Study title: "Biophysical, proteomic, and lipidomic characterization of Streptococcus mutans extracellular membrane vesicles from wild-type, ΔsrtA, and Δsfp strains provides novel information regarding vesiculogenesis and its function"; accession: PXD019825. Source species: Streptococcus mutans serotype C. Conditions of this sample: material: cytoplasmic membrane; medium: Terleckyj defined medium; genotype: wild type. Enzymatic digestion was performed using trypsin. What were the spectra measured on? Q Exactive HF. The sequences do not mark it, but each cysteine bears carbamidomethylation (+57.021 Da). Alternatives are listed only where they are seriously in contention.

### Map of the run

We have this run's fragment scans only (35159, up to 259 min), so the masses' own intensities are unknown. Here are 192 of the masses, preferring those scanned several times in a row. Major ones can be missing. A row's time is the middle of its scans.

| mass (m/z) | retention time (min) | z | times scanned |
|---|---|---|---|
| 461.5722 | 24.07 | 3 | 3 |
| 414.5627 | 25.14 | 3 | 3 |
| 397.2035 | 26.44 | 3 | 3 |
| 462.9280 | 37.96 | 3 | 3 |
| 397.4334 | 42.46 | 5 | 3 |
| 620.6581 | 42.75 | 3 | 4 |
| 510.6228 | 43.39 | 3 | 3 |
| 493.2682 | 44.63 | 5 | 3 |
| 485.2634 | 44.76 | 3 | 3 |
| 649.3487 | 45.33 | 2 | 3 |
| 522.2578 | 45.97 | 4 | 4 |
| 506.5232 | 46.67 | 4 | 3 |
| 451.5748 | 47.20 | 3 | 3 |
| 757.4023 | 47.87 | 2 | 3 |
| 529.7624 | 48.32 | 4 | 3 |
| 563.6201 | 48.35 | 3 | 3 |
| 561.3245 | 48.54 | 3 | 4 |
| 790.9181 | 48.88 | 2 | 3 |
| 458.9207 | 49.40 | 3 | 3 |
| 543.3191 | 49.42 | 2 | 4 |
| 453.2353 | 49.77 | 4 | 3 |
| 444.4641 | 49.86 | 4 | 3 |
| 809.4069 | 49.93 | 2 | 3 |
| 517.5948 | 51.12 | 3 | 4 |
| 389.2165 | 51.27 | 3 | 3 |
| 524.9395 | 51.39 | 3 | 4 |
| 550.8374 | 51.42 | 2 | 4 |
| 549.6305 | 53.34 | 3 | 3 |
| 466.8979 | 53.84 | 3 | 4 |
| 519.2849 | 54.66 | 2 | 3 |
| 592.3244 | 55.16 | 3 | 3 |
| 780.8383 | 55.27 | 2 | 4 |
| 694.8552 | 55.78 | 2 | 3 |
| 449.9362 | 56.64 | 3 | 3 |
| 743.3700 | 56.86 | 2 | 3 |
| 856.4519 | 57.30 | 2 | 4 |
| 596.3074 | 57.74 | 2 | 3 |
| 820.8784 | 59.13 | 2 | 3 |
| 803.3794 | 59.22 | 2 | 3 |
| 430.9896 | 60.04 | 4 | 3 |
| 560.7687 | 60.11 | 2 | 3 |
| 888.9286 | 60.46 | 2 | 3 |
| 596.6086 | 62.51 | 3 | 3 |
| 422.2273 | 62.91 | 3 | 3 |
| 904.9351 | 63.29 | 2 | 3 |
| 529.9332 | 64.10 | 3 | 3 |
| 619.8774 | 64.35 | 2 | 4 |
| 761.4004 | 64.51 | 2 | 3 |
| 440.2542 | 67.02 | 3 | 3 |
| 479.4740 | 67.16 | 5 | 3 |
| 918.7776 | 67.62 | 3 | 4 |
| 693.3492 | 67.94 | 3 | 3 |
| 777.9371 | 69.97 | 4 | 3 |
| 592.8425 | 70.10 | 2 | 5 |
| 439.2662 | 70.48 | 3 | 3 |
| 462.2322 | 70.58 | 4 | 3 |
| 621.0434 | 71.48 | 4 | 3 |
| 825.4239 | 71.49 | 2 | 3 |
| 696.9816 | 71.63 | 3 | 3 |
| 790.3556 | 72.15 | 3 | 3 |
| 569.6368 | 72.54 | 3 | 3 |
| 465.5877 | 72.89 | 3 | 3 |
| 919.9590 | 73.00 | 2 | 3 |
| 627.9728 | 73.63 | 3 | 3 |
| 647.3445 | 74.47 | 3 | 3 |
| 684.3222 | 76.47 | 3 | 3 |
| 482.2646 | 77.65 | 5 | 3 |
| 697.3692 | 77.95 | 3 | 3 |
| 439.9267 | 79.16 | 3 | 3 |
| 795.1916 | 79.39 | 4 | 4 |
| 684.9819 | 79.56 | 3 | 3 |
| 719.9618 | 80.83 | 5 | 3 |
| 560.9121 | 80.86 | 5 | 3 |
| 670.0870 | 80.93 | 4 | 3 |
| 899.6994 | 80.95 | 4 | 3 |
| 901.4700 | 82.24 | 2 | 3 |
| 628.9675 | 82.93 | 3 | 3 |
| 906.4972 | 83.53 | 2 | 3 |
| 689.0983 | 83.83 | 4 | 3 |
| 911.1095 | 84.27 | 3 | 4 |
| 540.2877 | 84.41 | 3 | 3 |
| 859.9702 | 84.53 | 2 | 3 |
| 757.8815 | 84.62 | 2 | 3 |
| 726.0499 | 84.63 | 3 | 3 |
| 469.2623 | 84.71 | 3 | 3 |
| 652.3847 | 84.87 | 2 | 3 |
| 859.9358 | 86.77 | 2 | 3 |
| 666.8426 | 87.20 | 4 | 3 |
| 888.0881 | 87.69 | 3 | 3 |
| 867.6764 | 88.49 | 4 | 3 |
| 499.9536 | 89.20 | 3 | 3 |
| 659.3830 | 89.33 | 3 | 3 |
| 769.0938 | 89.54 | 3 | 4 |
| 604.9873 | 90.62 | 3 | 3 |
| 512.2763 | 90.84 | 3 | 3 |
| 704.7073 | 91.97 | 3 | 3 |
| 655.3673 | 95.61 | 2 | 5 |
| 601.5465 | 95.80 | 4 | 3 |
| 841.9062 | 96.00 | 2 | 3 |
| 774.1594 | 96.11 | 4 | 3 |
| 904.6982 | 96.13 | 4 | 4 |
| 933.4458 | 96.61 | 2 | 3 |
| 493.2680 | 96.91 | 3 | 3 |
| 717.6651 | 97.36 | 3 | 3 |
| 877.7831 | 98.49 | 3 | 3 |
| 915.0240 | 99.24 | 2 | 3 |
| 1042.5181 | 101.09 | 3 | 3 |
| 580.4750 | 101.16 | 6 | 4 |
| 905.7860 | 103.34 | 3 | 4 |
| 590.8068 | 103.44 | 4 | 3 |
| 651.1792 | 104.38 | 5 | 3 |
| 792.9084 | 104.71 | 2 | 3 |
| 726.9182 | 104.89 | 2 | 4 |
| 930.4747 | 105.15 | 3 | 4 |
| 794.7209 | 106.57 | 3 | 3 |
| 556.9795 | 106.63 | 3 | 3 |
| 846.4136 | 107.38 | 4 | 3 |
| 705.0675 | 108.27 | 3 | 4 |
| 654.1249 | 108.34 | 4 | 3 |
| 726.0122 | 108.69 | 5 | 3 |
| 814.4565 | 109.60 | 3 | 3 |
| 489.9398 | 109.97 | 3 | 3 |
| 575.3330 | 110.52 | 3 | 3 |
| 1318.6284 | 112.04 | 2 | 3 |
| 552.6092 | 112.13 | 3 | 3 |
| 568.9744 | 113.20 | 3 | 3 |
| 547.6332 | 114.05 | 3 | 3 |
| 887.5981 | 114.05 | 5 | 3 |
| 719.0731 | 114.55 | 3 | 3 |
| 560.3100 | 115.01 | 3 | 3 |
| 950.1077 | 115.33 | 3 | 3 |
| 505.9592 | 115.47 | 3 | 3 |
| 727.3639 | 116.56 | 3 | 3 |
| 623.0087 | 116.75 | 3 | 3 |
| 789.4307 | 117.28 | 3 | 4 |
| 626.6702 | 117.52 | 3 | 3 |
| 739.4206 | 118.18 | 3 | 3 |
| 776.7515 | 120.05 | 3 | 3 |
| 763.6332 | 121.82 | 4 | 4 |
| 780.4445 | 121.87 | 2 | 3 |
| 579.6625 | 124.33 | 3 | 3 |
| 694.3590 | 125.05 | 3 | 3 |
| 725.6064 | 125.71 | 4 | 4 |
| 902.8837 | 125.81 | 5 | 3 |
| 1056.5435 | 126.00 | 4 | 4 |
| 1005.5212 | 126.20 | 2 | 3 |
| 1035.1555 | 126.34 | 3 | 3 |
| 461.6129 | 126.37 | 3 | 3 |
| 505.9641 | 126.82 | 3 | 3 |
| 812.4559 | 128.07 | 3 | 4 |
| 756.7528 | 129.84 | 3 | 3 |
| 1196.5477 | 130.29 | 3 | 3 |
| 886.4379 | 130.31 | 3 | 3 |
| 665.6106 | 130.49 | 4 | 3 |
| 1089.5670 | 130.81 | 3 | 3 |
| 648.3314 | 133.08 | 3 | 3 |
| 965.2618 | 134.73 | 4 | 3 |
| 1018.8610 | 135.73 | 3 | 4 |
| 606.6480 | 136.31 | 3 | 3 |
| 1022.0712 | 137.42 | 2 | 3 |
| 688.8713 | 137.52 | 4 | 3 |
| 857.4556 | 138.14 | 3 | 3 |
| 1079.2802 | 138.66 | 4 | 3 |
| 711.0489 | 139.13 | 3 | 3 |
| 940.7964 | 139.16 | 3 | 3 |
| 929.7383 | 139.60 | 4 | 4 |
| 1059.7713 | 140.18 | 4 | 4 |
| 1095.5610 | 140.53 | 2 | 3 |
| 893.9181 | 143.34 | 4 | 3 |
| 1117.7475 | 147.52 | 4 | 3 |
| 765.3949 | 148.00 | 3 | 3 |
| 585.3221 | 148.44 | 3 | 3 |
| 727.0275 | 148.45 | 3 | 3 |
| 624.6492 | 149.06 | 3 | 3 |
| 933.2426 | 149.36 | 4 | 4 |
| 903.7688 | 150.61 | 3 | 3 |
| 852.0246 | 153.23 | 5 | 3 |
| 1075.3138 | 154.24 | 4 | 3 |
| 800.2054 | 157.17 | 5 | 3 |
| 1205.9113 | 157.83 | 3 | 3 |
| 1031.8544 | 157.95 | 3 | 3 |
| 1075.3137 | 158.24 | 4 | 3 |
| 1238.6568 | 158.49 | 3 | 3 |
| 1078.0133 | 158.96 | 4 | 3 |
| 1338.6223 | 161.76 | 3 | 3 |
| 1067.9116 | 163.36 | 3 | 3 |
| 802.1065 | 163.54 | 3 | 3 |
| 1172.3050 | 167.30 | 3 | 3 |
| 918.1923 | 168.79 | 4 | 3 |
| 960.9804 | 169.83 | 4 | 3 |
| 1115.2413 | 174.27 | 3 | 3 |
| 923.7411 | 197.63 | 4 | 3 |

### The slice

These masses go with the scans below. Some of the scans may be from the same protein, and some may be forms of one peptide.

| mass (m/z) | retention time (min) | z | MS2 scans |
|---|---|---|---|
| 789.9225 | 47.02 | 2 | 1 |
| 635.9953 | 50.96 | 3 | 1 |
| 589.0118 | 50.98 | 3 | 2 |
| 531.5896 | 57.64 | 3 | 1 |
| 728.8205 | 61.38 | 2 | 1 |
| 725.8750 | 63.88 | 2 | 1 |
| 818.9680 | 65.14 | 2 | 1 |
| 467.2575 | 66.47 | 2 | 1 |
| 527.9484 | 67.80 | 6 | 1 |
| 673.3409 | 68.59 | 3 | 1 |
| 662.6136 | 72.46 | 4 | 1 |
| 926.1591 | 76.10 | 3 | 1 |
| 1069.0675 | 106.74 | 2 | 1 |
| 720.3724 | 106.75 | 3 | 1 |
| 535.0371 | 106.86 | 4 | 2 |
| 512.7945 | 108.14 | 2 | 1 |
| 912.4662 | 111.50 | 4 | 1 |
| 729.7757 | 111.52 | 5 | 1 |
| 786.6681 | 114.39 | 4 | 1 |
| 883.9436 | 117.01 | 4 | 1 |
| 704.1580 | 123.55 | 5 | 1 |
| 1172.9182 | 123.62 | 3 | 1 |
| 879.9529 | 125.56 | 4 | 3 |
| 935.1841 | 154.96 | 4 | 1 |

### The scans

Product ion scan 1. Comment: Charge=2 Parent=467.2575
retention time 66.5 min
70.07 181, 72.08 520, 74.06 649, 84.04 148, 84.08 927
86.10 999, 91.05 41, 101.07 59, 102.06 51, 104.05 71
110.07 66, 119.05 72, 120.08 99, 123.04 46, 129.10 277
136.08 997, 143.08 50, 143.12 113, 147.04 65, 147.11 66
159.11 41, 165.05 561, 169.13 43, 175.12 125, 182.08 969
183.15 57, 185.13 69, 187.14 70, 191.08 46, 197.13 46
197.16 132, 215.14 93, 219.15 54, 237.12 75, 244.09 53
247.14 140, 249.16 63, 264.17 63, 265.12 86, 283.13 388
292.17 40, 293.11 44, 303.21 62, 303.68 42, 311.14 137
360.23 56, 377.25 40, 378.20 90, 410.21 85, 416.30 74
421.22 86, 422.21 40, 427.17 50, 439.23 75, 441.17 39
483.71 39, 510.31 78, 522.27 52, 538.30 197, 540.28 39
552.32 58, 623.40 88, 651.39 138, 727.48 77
Ion assignments: 86.10 imm. L/I, 136.08 imm. Y, 182.08 y1, 84.08 imm. K-NH3, 74.06 imm. T, 72.08 imm. V, 283.13 y2, 538.30 b4, 247.14 internal FV, 651.39 b5, 311.14 internal YF, 120.08 imm. F, 215.14 internal LT, 378.20 y3-H2O, 623.40 a5, 265.12 y2-H2O, 421.22 b3-H2O, 410.21 internal YFV, 510.31 a4, 439.23 b3, 187.14 internal LT-CO, 264.17 a2, 360.23 internal FVL, 219.15 internal FV-CO, 197.13 internal LT-H2O, 422.21 b3-NH3, 292.17 b2
Candidate peptides:
1. KYFVLTY: 0.98
Protein: Tyrosine--tRNA ligase (tyrS, Q8DS44)

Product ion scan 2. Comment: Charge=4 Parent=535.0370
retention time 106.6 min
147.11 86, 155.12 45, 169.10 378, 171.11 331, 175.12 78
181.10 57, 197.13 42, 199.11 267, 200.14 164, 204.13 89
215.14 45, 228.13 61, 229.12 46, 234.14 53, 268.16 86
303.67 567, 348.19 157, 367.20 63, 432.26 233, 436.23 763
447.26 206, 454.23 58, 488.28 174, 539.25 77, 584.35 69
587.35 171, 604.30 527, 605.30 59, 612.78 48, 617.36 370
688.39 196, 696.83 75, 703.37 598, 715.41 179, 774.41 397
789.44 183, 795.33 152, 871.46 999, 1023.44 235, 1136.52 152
Ion assignments: 617.36 y6, 1023.44 b9, 447.26 y4, 688.39 y7, 789.44 y8, 348.19 y3, 1136.52 b10, 795.33 b7, 147.11 y1, 234.14 y2
Candidate peptides:
1. SNDNHNIVELLVTAGIVNSK: 0.99
Protein: Tyrosine--tRNA ligase (tyrS, Q8DS44)

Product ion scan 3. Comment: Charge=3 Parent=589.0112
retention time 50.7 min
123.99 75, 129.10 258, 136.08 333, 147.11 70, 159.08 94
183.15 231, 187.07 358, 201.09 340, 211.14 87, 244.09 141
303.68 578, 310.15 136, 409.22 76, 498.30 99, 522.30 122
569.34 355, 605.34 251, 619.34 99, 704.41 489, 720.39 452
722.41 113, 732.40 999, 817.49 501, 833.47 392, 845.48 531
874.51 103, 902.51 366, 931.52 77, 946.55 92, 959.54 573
Ion assignments: 704.41 b7-H2O, 720.39 y7, 833.47 y8, 129.10 y1-H2O, 605.34 b6-H2O, 310.15 b3, 522.30 b5, 722.41 b7, 619.34 y6, 946.55 y9, 409.22 b4, 147.11 y1
Candidate peptides:
1. TAHVITVPLITDATGKK: 0.99
Protein: Tyrosine--tRNA ligase (tyrS, Q8DS44)

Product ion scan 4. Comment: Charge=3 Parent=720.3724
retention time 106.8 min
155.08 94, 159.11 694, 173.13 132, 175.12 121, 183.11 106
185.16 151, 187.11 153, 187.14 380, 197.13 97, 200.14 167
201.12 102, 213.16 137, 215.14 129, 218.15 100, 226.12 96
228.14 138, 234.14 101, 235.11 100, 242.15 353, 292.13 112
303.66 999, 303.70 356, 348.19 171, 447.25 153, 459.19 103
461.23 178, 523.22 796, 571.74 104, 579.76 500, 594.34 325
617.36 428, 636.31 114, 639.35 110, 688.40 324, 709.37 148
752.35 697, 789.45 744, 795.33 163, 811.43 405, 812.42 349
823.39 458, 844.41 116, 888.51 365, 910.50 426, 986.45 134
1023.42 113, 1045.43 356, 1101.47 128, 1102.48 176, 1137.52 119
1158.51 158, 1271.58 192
Compared with scan 2, this peptide measures about 21.98 Da heavier. Shared peaks include scan 2's b7, y2, y3, y4, y6, y7 and y8. Shifted by that mass: that scan's b9 to 1045.43, b10 to 1158.51.
Ion assignments: 523.22 b9(2+), 789.45 y8, 579.76 b10(2+), 617.36 y6, 888.51 y9, 1045.43 b9, 242.15 internal AGI, 688.40 y7, 1271.58 b11, 348.19 y3, 795.33 b7, 1158.51 b10, 447.25 y4, 636.31 b11(2+), 234.14 y2
Candidate peptides:
1. SNDNHNIVELLVTAGIVNSK with a sodium ion in place of a proton (+21.982 Da) (unlocalised): 0.90
Protein: Tyrosine--tRNA ligase (tyrS, Q8DS44)

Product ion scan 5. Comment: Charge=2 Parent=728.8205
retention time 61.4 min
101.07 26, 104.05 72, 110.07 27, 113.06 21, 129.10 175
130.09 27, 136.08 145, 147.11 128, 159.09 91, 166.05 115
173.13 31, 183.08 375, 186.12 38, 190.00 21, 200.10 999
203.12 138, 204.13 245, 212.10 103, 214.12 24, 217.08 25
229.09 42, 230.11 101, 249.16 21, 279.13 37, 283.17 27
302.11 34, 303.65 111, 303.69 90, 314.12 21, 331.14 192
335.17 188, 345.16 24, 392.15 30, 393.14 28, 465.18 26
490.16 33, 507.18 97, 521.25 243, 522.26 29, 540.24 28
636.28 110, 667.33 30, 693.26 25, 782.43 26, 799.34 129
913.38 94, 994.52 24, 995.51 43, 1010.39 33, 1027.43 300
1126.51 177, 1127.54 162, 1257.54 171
Ion assignments: 200.10 b2, 183.08 b2-NH3, 1027.43 y8, 204.13 y2, 521.25 y4, 331.14 b3, 335.17 y3, 1126.51 y9, 129.10 y1-H2O, 1257.54 y10, 136.08 imm. Y, 799.34 y6, 147.11 y1, 636.28 y5, 507.18 internal NNYD, 913.38 y7, 159.09 imm. W, 104.05 imm. M, 229.09 internal NN, 186.12 y2-H2O, 302.11 internal DW, 1010.39 y8-NH3, 392.15 internal NNY, 393.14 internal NYD, 130.09 y1-NH3, 465.18 internal YDW, 101.07 imm. Q, 214.12 internal VN, 345.16 internal MVN, 314.12 b3-NH3
Candidate peptides:
1. AQMVNNYDWMGK: 0.99
Protein: Tyrosine--tRNA ligase (tyrS, Q8DS44)

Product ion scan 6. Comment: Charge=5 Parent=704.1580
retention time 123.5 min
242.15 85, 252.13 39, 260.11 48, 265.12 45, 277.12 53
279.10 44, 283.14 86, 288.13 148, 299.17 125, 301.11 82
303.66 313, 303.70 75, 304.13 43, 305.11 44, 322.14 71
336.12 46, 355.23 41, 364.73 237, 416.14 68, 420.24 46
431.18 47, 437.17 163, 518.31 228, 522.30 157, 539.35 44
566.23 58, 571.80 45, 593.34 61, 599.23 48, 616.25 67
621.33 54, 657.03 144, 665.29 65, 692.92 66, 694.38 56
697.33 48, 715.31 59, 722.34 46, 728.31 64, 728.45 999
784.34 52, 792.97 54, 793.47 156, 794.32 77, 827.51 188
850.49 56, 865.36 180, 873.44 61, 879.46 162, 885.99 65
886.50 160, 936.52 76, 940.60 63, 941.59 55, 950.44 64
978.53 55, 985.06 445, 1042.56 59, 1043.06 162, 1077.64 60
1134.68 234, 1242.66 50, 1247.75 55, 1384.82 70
Ion assignments: 728.45 y6, 985.06 y18(2+), 364.73 y6(2+), 1134.68 y10, 518.31 y4, 827.51 y7, 437.17 internal TGYD, 657.03 y18(3+), 301.11 internal DGQ, 936.52 y17(2+), 322.14 internal YTG, 1384.82 y12, 416.14 internal DDGQ, 616.25 b6, 692.92 y12(2+), 885.99 y16(2+), 940.60 y8, 1077.64 y9, 715.31 b7, 1042.56 y19(2+), 850.49 y15(2+), 1247.75 y11, 792.97 y14(2+), 784.34 b8-H2O, 599.23 b6-NH3, 431.18 b4, 336.12 internal GYD, 279.10 internal YD, 304.13 internal YTG-H2O
Candidate peptides:
1. SLDDGQVSFYTGYDPTADSLHLGHLVPILVMR: 0.99
Protein: Tyrosine--tRNA ligase (tyrS, Q8DS44)

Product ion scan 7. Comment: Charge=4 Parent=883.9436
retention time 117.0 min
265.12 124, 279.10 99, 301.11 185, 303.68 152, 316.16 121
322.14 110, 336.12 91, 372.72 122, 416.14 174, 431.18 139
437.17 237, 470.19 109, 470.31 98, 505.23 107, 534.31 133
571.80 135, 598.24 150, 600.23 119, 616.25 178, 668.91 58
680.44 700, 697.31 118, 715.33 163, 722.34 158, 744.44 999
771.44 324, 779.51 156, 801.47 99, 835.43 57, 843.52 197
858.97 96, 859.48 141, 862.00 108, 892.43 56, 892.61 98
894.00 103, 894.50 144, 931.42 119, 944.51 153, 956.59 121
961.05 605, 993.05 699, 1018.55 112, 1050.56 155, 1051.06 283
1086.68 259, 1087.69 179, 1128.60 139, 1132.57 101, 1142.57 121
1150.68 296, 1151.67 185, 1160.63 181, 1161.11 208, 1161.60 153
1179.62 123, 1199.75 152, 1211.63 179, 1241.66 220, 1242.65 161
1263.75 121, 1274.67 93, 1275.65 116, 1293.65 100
Relative to scan 6, the neutral mass is about 15.99 Da heavier. The peaks in common include that scan's b4, b6 and b7. Shifted by that mass, divided by the ion's charge: that scan's y4 to 534.31, y6 to 744.44, y6(2+) to 372.72, y7 to 843.52, y8 to 956.59.
Ion assignments: 744.44 y6, 680.44 y6-CH4SO, 993.05 y18(2+), 961.05 y18-CH4SO(2+), 1150.68 y10, 1051.06 y19(2+) M+1, 1086.68 y10-CH4SO, 437.17 internal TGYD, 843.52 y7, 301.11 internal DGQ, 1160.63 y21(2+), 616.25 b6, 416.14 internal DDGQ, 715.33 b7, 779.51 y7-CH4SO, 1050.56 y19(2+), 944.51 y17(2+), 1199.75 y11-CH4SO, 598.24 b6-H2O, 894.50 y16(2+) M+1, 431.18 b4, 534.31 y4, 372.72 y6(2+), 956.59 y8, 316.16 b3, 1263.75 y11, 931.42 b9-H2O, 697.31 b7-H2O, 470.19 b5-H2O, 862.00 y16-CH4SO(2+), 894.00 y16(2+), 470.31 y4-CH4SO, 336.12 internal GYD
Candidate peptides:
1. SLDDGQVSFYTGYDPTADSLHLGHLVPILVM[Oxidation]R: 0.90
Protein: Tyrosine--tRNA ligase (tyrS, Q8DS44)

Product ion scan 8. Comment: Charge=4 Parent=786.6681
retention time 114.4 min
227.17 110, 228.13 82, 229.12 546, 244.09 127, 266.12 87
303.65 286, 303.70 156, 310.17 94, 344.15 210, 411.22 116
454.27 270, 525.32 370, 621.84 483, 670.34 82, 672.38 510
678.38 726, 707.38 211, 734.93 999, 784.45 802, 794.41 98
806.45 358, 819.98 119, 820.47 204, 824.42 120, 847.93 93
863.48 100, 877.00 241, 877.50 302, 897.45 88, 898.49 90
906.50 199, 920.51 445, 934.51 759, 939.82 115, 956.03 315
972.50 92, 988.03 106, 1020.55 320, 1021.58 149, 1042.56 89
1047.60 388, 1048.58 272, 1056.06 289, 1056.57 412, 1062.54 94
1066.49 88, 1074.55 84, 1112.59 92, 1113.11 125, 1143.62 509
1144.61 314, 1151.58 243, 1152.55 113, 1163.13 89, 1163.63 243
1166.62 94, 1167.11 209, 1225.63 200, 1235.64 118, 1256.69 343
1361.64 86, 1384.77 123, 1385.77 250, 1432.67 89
Ion assignments: 229.12 b2, 672.38 y6, 1143.62 y10, 525.32 y5, 1256.69 y11, 454.27 y4, 1151.58 b11-H2O, 906.50 y16(2+), 1384.77 y12, 411.22 b4-H2O, 1152.55 b11-NH3, 988.03 y17(2+), 794.41 b7-H2O, 1166.62 y21(2+), 310.17 b3-H2O, 972.50 y26(3+), 1042.56 y9, 897.45 b24(3+), 266.12 internal AGH
Candidate peptides:
1. EVVTFVHGQTAYQEAVKITEQLFAGHIK: 0.90
Protein: Tyrosine--tRNA ligase (tyrS, Q8DS44)

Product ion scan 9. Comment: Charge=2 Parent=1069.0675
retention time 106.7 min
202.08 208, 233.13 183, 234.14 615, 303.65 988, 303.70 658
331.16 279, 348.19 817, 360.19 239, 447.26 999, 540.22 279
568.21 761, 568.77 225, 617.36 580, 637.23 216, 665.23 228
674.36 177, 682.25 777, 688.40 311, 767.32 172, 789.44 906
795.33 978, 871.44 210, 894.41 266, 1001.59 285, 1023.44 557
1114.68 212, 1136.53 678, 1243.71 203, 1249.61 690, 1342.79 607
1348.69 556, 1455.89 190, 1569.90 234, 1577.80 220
The same neutral mass as scan 2, in a different charge state and at about the same time. Recurring here: scan 2's b9, b10, y2, y3, y4, y6, y7 and y8.
Ion assignments: 447.26 y4, 795.33 b7, 789.44 y8, 348.19 y3, 682.25 b6, 568.21 b5, 1249.61 b11, 1136.53 b10, 234.14 y2, 1342.79 y13, 617.36 y6, 1023.44 b9, 1348.69 b12, 688.40 y7, 1001.59 y10, 331.16 y3-NH3, 894.41 b8, 1569.90 y15, 665.23 b6-NH3, 568.77 b10(2+), 1577.80 b15, 1114.68 y11, 202.08 b2, 1243.71 y12, 1455.89 y14
Candidate peptides:
1. SNDNHNIVELLVTAGIVNSK: 0.99
Protein: Tyrosine--tRNA ligase (tyrS, Q8DS44)

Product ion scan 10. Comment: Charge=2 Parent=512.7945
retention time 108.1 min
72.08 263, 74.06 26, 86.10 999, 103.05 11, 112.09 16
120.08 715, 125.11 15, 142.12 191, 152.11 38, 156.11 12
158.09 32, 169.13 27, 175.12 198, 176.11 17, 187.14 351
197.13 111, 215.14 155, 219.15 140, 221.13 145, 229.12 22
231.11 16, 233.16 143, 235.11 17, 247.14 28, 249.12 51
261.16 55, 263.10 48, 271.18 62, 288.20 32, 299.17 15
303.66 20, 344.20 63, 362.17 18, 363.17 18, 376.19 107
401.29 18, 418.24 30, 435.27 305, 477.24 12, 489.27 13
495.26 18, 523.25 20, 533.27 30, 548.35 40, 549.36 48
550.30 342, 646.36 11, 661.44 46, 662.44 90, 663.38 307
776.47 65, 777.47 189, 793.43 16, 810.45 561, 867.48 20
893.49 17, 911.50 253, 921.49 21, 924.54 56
Ion assignments: 86.10 imm. L/I, 120.08 imm. F, 810.45 y6, 187.14 a2, 550.30 y4, 663.38 y5, 435.27 y3, 911.50 y7, 175.12 y1, 215.14 b2, 221.13 internal TF-CO, 233.16 internal FI-CO, 197.13 b2-H2O, 376.19 internal FID, 344.20 b3-H2O, 271.18 y2-NH3, 261.16 internal FI, 249.12 internal TF, 263.10 internal DF, 288.20 y2, 158.09 y1-NH3, 418.24 y3-NH3, 533.27 y4-NH3, 74.06 imm. T, 229.12 internal ID, 523.25 internal FIDF, 893.49 y7-H2O, 235.11 internal DF-CO, 231.11 internal TF-H2O, 112.09 imm. R-NH3, 793.43 y6-NH3, 489.27 internal IDFL, 646.36 y5-NH3
Candidate peptides:
1. ITFIDFLR: 0.99
Protein: Tyrosine--tRNA ligase (tyrS, Q8DS44)
Apparently also in the isolation window: VFDLFLLR, charge 2, m/z 511.81; its peaks: 247.14 b2, 401.29 y3, 548.35 y4, 661.44 y5, 776.47 y6

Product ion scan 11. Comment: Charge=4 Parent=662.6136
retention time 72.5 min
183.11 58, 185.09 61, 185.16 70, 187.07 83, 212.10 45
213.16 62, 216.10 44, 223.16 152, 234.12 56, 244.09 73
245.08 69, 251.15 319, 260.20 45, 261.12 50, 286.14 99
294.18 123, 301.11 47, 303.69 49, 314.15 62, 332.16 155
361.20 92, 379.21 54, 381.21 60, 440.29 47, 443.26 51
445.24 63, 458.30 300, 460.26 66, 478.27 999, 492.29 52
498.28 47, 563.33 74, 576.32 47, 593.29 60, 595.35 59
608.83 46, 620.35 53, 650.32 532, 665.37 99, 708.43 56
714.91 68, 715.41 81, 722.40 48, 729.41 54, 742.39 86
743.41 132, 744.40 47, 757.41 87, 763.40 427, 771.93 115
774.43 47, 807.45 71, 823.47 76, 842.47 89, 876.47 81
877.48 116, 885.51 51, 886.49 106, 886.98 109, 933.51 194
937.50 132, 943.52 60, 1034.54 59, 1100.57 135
Ion assignments: 478.27 y4, 650.32 y6, 763.40 y7, 251.15 b2, 933.51 y9, 332.16 internal PYA, 223.16 a2, 937.50 y19-NH3(2+), 743.41 b14(2+), 294.18 y2, 877.48 b18-H2O(2+), 771.93 b15(2+), 886.49 b18(2+), 665.37 b12(2+), 286.14 internal IGD, 361.20 b3-H2O, 757.41 b7, 876.47 y8, 715.41 b13(2+) M+1, 563.33 b5, 807.45 b16(2+), 185.16 internal LV-CO, 714.91 b13(2+), 460.26 y4-H2O, 445.24 internal PYAL, 213.16 internal LV, 185.09 internal PS, 381.21 y3, 593.29 y5, 1034.54 y10, 729.41 a7, 379.21 b3, 620.35 b6, 492.29 b4, 443.26 b8(2+), 885.51 b8, 261.12 internal PY, 608.83 b11(2+)
Candidate peptides:
1. HLQLAGHKPYALVGGATGLIGDPSFK: 0.99
Protein: Tyrosine--tRNA ligase (tyrS, Q8DS44)

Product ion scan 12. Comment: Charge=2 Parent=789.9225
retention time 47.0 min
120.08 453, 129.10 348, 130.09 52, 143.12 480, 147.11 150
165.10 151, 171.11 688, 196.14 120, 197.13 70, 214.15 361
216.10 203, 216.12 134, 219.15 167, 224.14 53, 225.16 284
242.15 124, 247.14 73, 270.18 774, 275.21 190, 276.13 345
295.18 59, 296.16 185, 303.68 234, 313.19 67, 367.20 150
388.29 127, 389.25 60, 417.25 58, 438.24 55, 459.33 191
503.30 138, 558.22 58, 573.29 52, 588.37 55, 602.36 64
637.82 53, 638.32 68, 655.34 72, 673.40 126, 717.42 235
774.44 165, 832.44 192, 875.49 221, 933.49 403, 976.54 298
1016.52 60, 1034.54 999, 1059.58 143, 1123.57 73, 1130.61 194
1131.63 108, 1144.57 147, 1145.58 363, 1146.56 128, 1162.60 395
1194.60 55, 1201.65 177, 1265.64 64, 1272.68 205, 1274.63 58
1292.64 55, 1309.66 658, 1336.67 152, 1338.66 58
Ion assignments: 1034.54 y9, 270.18 b3, 171.11 b2, 1309.66 y11, 143.12 a2, 120.08 imm. F, 933.49 y8, 1162.60 y10, 1145.58 y10-NH3, 129.10 y1-H2O, 276.13 internal FQ, 717.42 y6, 832.44 y7, 459.33 y4, 275.21 y2, 219.15 internal VF-CO, 147.11 y1, 1144.57 y10-H2O, 388.29 y3, 247.14 internal VF, 655.34 y11(2+), 1016.52 y9-H2O, 389.25 a4, 417.25 b4, 588.37 y5, 1292.64 y11-NH3, 573.29 y10-NH3(2+), 130.09 y1-NH3
Candidate peptides:
1. GLVFQTTDEEALKK: 0.99
Protein: Tyrosine--tRNA ligase (tyrS, Q8DS44)
Apparently also in the isolation window: QIAAAM[Oxidation]TTTAVSGLAR, charge 2, m/z 789.42; its peaks: 242.15 b2, 313.19 b3, 503.30 y5, 602.36 y6, 673.40 y7, 774.44 y8, 875.49 y9, 976.54 y10, 1123.57 y11

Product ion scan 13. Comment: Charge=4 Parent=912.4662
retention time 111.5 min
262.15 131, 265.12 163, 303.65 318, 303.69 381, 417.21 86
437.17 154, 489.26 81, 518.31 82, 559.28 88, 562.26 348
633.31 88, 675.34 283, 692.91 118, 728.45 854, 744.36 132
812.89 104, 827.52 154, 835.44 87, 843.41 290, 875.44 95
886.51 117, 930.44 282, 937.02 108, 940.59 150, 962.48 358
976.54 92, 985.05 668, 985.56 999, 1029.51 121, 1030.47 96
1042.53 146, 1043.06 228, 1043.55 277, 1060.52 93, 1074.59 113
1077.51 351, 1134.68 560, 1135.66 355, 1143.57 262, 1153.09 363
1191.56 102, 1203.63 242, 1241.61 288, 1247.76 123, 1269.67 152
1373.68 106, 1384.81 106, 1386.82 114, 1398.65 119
Ion assignments: 728.45 y6, 985.05 y18(2+), 1134.68 y10, 1077.51 b10, 843.41 b8, 930.44 b9, 437.17 internal TGYD, 827.52 y7, 940.59 y8, 744.36 b7, 1247.76 y11, 1029.51 y28(3+), 1398.65 b13, 692.91 y12(2+), 1384.81 y12, 976.54 y18-NH3(2+), 559.28 b5, 518.31 y4
Candidate peptides:
1. KSLDDGQVSFYTGYDPTADSLHLGHLVPILVMR via the M+2 peak: 0.90
Protein: Tyrosine--tRNA ligase (tyrS, Q8DS44)

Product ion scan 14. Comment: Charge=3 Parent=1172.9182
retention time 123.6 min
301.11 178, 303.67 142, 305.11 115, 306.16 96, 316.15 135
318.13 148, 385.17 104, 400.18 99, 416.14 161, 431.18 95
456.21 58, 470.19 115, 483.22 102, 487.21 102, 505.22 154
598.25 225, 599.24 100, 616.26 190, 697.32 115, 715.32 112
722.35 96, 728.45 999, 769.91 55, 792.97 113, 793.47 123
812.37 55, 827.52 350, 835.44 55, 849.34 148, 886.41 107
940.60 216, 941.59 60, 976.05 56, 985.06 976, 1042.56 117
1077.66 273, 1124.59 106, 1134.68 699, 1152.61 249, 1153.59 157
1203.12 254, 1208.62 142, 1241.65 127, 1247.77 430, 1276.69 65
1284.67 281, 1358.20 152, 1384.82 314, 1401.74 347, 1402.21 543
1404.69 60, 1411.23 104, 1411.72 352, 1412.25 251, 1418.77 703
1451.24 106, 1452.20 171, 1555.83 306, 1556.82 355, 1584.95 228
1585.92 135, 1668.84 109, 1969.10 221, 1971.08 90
Same neutral mass as scan 6, in a different charge state and at about the same time. Recurring here: scan 6's y8, y9, y10, y11, y12, y14(2+), y18(2+) and y19(2+).
Ion assignments: 728.45 y6, 985.06 y18(2+), 1134.68 y10, 1247.77 y11, 827.52 y7, 1401.74 y25(2+), 1384.82 y12, 1284.67 y23(2+), 1077.66 y9, 1203.12 y22(2+), 1152.61 y21(2+), 1584.95 y14, 598.25 b6-H2O, 1969.10 y18, 940.60 y8, 616.26 b6, 301.11 internal DGQ, 416.14 internal DDGQ, 1358.20 y24(2+), 316.15 b3, 793.47 y14(2+) M+1, 1042.56 y19(2+), 697.32 b7-H2O, 470.19 b5-H2O, 792.97 y14(2+), 715.32 b7, 1451.24 y26(2+), 385.17 internal DPTA, 599.24 b6-NH3, 400.18 internal DGQV, 306.16 y2, 431.18 b4, 976.05 y18-H2O(2+)
Candidate peptides:
1. SLDDGQVSFYTGYDPTADSLHLGHLVPILVMR: 0.99
Protein: Tyrosine--tRNA ligase (tyrS, Q8DS44)

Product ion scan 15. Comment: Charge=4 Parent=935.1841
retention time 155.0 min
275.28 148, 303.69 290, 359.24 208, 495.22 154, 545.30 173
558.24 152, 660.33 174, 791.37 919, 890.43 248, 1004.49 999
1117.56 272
Ion assignments: 1004.49 y9, 791.37 y7, 1117.56 y10, 890.43 y8, 359.24 y3, 660.33 y6, 545.30 y5, 558.24 b6
Candidate peptides:
1. SEGNAVWLDADKTSPYEMYQFWLNVMDADAIR via the M+2 peak: 0.85
Protein: Tyrosine--tRNA ligase (tyrS, Q8DS44)

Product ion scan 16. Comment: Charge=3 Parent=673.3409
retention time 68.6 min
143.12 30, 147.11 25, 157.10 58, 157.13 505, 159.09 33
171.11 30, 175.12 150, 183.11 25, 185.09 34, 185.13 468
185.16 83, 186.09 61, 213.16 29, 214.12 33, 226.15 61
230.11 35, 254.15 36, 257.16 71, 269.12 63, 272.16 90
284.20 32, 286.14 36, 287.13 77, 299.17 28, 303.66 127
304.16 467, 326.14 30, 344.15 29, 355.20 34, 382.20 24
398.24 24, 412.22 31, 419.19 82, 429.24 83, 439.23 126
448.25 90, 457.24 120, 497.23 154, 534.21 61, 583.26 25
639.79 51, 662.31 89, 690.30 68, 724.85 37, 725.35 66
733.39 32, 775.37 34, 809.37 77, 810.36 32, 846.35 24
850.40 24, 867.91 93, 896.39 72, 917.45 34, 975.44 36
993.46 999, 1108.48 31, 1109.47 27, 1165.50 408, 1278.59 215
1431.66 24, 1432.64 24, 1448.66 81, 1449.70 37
Ion assignments: 993.46 y8, 157.13 a2, 185.13 b2, 304.16 y2, 1165.50 y10, 1278.59 y11, 497.23 y8(2+), 175.12 y1, 867.91 y17(2+), 272.16 internal TGL, 662.31 y5, 185.16 internal LV-CO, 419.19 y3, 287.13 y2-NH3, 809.37 y6, 534.21 y4, 186.09 internal GGA, 157.10 internal VG, 639.79 y11(2+), 724.85 y13(2+), 975.44 y8-H2O, 254.15 internal TGL-H2O, 230.11 internal GAT, 775.37 y14(2+), 917.45 y18(2+), 185.09 internal PS, 214.12 internal VGG, 284.20 b3, 1108.48 y9, 171.11 internal GL, 143.12 internal GL-CO, 213.16 internal LV, 583.26 y10(2+), 1431.66 y13-NH3, 398.24 b5
Candidate peptides:
1. ALVGGATGLIGDPSFKDDER: 0.99
Protein: Tyrosine--tRNA ligase (tyrS, Q8DS44)

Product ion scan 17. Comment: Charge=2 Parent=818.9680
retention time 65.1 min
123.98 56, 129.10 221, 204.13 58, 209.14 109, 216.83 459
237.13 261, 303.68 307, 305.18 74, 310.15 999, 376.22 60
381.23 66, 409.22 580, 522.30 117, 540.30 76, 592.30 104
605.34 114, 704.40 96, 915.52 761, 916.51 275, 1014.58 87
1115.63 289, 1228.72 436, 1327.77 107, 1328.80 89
Compared with scan 3, this peptide measures about 128.09 Da lighter. Shared peaks include scan 3's b3, b4 and b5.
Ion assignments: 310.15 b3, 915.52 y9, 409.22 b4, 1228.72 y12, 1115.63 y11, 237.13 internal HV, 129.10 y1-H2O, 522.30 b5, 605.34 b6-H2O, 209.14 internal HV-CO, 1327.77 y13, 704.40 b7-H2O, 1014.58 y10, 540.30 internal PLITD, 305.18 y3, 381.23 a4, 376.22 y4, 204.13 y2
Candidate peptides:
1. TAHVITVPLITDATGK: 0.99
Protein: Tyrosine--tRNA ligase (tyrS, Q8DS44)

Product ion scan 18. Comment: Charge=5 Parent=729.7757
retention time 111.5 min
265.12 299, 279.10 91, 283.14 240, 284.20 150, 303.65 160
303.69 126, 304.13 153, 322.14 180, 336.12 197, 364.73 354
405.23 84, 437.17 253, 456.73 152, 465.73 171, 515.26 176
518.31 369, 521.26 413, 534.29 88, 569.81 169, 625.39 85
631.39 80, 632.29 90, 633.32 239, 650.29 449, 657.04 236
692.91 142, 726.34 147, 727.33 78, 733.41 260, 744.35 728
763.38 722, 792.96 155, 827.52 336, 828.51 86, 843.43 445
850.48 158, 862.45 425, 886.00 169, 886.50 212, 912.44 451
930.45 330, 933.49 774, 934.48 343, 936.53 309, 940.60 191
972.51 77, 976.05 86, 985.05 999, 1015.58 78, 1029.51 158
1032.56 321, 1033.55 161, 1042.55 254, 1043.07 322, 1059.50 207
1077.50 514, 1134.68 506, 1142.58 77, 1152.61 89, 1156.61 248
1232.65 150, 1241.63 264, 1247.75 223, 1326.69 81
Relative to scan 6, this peptide measures about 128.09 Da heavier. The peaks in common include that scan's y11, y12(2+), y14(2+), y15(2+), y16(2+), y17(2+), y18(2+) and y18(3+). Shifted by that mass: that scan's b6 to 744.35 (b7 here).
Ion assignments: 985.05 y18(2+), 744.35 b7, 1077.50 b10, 1134.68 y10, 912.44 b9-H2O, 843.43 b8, 518.31 y4, 364.73 y6(2+), 827.52 y7, 930.45 b9, 936.53 y17(2+), 265.12 internal YT, 437.17 internal TGYD, 657.04 y18(3+), 1247.75 y11, 886.50 y16(2+) M+1, 1059.50 b10-H2O, 336.12 internal GYD, 940.60 y8, 322.14 internal YTG, 465.73 b9(2+), 886.00 y16(2+), 1033.55 y19-H2O(2+), 850.48 y15(2+), 792.96 y14(2+), 304.13 internal YTG-H2O, 456.73 b9-H2O(2+), 726.34 b7-H2O, 692.91 y12(2+), 279.10 internal YD, 1152.61 y21(2+), 976.05 y18-H2O(2+), 405.23 y3, 631.39 y5, 727.33 b7-NH3
Candidate peptides:
1. KSLDDGQVSFYTGYDPTADSLHLGHLVPILVMR: 0.99
Protein: Tyrosine--tRNA ligase (tyrS, Q8DS44)
Apparently also in the isolation window: IIGIDLGTTNSAVAVLEGTESK, charge 3, m/z 730.06; its peaks: 284.20 b3, 521.26 y5, 625.39 b6, 650.29 y6, 763.38 y7, 862.45 y8, 933.49 y9, 1032.56 y10

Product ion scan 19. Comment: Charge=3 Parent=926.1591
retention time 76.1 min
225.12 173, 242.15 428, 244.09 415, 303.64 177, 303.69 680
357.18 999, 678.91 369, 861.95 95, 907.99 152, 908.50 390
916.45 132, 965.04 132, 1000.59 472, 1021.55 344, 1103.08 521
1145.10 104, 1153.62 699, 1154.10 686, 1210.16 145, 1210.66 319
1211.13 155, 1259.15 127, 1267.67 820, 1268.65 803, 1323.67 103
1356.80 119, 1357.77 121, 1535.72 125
Ion assignments: 357.18 b3, 1267.67 y21(2+), 1153.62 y19(2+), 1103.08 y18(2+), 1000.59 y8, 242.15 b2, 244.09 internal QD, 678.91 y11(2+), 1021.55 y17(2+), 1210.66 y20(2+) M+1, 225.12 b2-NH3, 907.99 y15(2+), 1210.16 y20(2+), 1259.15 y21-NH3(2+), 1356.80 y11, 1145.10 y19-NH3(2+)
Candidate peptides:
1. IQDLTYNLSQQDKIDNELTVIRR via the M+1 peak: 0.90
Protein: Tyrosine--tRNA ligase (tyrS, Q8DS44)

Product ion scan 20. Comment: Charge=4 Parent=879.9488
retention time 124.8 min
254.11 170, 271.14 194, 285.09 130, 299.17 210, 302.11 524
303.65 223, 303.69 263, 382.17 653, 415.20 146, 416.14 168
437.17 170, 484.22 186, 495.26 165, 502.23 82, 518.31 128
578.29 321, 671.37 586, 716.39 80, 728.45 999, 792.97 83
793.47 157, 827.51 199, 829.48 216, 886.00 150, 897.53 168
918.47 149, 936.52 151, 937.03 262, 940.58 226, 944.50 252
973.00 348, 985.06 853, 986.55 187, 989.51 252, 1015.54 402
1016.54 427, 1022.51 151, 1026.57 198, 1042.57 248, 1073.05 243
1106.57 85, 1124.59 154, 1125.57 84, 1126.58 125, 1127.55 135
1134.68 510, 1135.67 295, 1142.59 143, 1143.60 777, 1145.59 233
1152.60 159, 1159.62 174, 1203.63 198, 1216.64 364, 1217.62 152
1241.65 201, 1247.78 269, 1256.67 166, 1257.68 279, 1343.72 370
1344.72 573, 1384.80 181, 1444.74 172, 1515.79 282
The same neutral mass as scan 6, at another charge. The peaks in common include scan 6's y10, y11, y12, y14(2+), y16(2+), y17(2+), y18(2+) and y19(2+).
Ion assignments: 728.45 y6, 985.06 y18(2+), 1143.60 y21-H2O(2+), 1134.68 y10, 1247.78 y11, 1042.57 y19(2+), 940.58 y8, 827.51 y7, 1384.80 y12, 416.14 internal DDGQ, 1152.60 y21(2+), 793.47 y14(2+) M+1, 936.52 y17(2+), 886.00 y16(2+), 518.31 y4, 792.97 y14(2+)
Candidate peptides:
1. SLDDGQVSFYTGYDPTADSLHLGHLVPILVMR: 0.90
Protein: Tyrosine--tRNA ligase (tyrS, Q8DS44)

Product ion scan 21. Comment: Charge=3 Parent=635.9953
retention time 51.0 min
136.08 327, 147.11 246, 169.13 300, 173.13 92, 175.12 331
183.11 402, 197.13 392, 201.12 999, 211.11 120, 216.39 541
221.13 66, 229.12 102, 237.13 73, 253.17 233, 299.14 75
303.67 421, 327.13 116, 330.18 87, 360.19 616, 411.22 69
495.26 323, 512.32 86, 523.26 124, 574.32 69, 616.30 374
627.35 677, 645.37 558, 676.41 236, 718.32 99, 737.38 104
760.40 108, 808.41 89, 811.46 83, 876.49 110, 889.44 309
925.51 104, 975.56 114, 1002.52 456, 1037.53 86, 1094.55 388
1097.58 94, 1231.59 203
Ion assignments: 201.12 a2, 360.19 y6-H2O(2+), 1094.55 y10, 616.30 y11(2+), 136.08 imm. Y, 147.11 y1, 1231.59 y11, 211.11 b2-H2O, 737.38 y6, 229.12 b2, 808.41 y7, 1037.53 y9, 574.32 y5, 411.22 b4-H2O
Candidate peptides:
1. EVVTFVHGQTAYQEAVK: 0.99
Protein: Tyrosine--tRNA ligase (tyrS, Q8DS44)

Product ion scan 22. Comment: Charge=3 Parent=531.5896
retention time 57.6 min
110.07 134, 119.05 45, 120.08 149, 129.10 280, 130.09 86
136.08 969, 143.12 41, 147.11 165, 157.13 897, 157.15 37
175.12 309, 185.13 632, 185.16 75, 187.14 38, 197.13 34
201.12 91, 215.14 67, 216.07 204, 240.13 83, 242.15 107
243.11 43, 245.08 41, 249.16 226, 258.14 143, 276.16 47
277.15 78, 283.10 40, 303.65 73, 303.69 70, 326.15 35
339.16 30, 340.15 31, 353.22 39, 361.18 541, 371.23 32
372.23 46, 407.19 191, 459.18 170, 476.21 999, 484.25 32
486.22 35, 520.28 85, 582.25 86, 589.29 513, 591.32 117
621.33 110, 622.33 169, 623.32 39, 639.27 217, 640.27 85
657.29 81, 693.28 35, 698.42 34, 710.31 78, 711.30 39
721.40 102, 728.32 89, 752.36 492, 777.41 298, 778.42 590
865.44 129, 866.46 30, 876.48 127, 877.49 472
Ion assignments: 476.21 y4, 136.08 imm. Y, 157.13 internal AI-CO, 185.13 internal AI, 361.18 y3, 589.29 y5, 752.36 y6, 175.12 y1, 249.16 internal IY-CO, 639.27 b6-H2O, 459.18 y4-NH3, 865.44 y7, 242.15 internal LQ, 728.32 b7, 582.25 b5-H2O, 657.29 b6, 277.15 internal IY, 710.31 b7-H2O, 243.11 internal QN, 245.08 b2, 711.30 b7-NH3, 486.22 b4, 340.15 b3-H2O
Candidate peptides:
1. EDLQNGAIYIN[Deamidated]GER: 0.99
Protein: Tyrosine--tRNA ligase (tyrS, Q8DS44)

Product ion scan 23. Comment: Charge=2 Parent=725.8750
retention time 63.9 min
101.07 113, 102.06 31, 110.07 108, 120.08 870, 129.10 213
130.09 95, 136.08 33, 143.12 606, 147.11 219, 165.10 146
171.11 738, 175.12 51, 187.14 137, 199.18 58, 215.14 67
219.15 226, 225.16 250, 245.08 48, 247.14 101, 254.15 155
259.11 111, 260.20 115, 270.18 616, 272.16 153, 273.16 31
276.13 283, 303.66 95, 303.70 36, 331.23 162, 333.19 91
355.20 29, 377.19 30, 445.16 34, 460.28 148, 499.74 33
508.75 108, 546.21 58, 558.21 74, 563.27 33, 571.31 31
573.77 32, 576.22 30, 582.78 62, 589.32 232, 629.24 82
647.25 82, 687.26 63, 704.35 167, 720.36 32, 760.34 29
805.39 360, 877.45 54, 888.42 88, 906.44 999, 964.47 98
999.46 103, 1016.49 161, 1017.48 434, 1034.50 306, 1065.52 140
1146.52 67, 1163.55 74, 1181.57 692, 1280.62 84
Against scan 12, the neutral mass is about 128.10 Da lighter. Recurring here: that scan's b2, b3 and y1. Shifted by that mass: that scan's y3 to 260.20 (y2 here), y4 to 331.23 (y3 here), y5 to 460.28 (y4 here), y6 to 589.32 (y5 here), y7 to 704.35 (y6 here).
Ion assignments: 906.44 y8, 120.08 imm. F, 171.11 b2, 1181.57 y10, 270.18 b3, 143.12 a2, 1017.48 y9-NH3, 805.39 y7, 1034.50 y9, 276.13 internal FQ, 589.32 y5, 219.15 internal VF-CO, 147.11 y1, 129.10 y1-H2O, 704.35 y6, 331.23 y3, 1016.49 y9-H2O, 460.28 y4, 260.20 y2, 101.07 imm. Q, 508.75 y9-H2O(2+), 247.14 internal VF, 130.09 y1-NH3, 1280.62 y11, 1163.55 y10-H2O, 582.78 y10-NH3(2+), 245.08 internal DE, 445.16 internal DEEA, 102.06 imm. E
Candidate peptides:
1. GLVFQTTDEEALK: 0.99
Protein: Tyrosine--tRNA ligase (tyrS, Q8DS44)

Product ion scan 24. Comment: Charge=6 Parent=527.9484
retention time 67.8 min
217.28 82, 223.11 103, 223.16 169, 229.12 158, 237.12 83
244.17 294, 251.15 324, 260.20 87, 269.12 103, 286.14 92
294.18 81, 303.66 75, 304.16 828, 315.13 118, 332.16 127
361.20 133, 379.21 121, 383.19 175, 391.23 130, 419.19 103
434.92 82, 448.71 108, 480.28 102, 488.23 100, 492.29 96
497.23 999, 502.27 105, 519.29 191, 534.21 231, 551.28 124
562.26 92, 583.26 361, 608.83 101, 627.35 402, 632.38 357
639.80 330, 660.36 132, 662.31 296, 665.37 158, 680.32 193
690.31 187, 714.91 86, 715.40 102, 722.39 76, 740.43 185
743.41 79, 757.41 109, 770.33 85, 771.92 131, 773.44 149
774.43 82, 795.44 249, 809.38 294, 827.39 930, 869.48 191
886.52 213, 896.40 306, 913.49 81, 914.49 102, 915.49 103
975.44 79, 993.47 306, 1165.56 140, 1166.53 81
Relative to scan 11, this peptide measures about 515.22 Da heavier. The peaks in common include scan 11's b3, b4, b7, b11(2+), b12(2+), b13(2+), b14(2+) and b15(2+). Shifted by that mass: that scan's y4 to 993.47 (y8 here).
Ion assignments: 497.23 y8(2+), 304.16 y2, 583.26 y10(2+), 639.80 y11(2+), 251.15 b2, 896.40 y7, 993.47 y8, 662.31 y5, 809.38 y6, 534.21 y4, 690.31 internal PSFKDD, 383.19 internal IGDP, 223.16 a2, 665.37 b12(2+), 361.20 b3-H2O, 771.92 b15(2+), 332.16 internal PYA, 379.21 b3, 757.41 b7, 448.71 y7(2+), 915.49 b27(3+), 419.19 y3, 608.83 b11(2+), 488.23 y8-H2O(2+), 492.29 b4, 714.91 b13(2+), 975.44 y8-H2O, 743.41 b14(2+)
Candidate peptides:
1. HLQLAGHKPYALVGGATGLIGDPSFKDDER: 0.90
Protein: Tyrosine--tRNA ligase (tyrS, Q8DS44)

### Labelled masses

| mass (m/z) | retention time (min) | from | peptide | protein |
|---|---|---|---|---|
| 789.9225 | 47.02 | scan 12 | GLVFQTTDEEALKK | tyrS |
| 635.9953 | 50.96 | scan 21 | EVVTFVHGQTAYQEAVK | tyrS |
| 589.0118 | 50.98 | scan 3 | TAHVITVPLITDATGKK | tyrS |
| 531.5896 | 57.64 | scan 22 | EDLQNGAIYIN[Deamidated]GER | tyrS |
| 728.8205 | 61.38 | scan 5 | AQMVNNYDWMGK | tyrS |
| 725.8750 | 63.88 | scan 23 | GLVFQTTDEEALK | tyrS |
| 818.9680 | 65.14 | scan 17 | TAHVITVPLITDATGK | tyrS |
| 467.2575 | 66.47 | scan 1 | KYFVLTY | tyrS |
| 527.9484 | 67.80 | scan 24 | HLQLAGHKPYALVGGATGLIGDPSFKDDER | tyrS |
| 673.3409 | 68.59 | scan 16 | ALVGGATGLIGDPSFKDDER | tyrS |
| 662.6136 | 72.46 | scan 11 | HLQLAGHKPYALVGGATGLIGDPSFK | tyrS |
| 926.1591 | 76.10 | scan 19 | IQDLTYNLSQQDKIDNELTVIRR via the M+1 peak | tyrS |
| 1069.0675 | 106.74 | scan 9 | SNDNHNIVELLVTAGIVNSK | tyrS |
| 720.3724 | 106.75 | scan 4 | SNDNHNIVELLVTAGIVNSK, carrying a sodium ion in place of a proton (+21.982 Da) at an undetermined site | tyrS |
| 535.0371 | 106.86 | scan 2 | SNDNHNIVELLVTAGIVNSK | tyrS |
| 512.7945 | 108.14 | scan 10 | ITFIDFLR | tyrS |
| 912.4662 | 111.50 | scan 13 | KSLDDGQVSFYTGYDPTADSLHLGHLVPILVMR via the M+2 peak | tyrS |
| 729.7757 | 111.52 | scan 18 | KSLDDGQVSFYTGYDPTADSLHLGHLVPILVMR | tyrS |
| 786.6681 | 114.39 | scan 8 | EVVTFVHGQTAYQEAVKITEQLFAGHIK | tyrS |
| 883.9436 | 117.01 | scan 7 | SLDDGQVSFYTGYDPTADSLHLGHLVPILVM[Oxidation]R | tyrS |
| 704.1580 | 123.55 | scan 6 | SLDDGQVSFYTGYDPTADSLHLGHLVPILVMR | tyrS |
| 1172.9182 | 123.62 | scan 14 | SLDDGQVSFYTGYDPTADSLHLGHLVPILVMR | tyrS |
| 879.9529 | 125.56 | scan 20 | SLDDGQVSFYTGYDPTADSLHLGHLVPILVMR | tyrS |
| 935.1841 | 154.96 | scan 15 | SEGNAVWLDADKTSPYEMYQFWLNVMDADAIR via the M+2 peak | tyrS |

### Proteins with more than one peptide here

- Scans 1, 2, 3, 4, 5, 6, 7, 8, 9, 10, 11, 12, 13, 14, 15, 16, 17, 18, 19, 20, 21, 22, 23 and 24: 18 peptides of Tyrosine--tRNA ligase (tyrS, Q8DS44). These scans cover residues 11-86, 118-137, 213-229, 233-264, 300-327, 348-367, 372-408 and 412-418 of its 418 residues.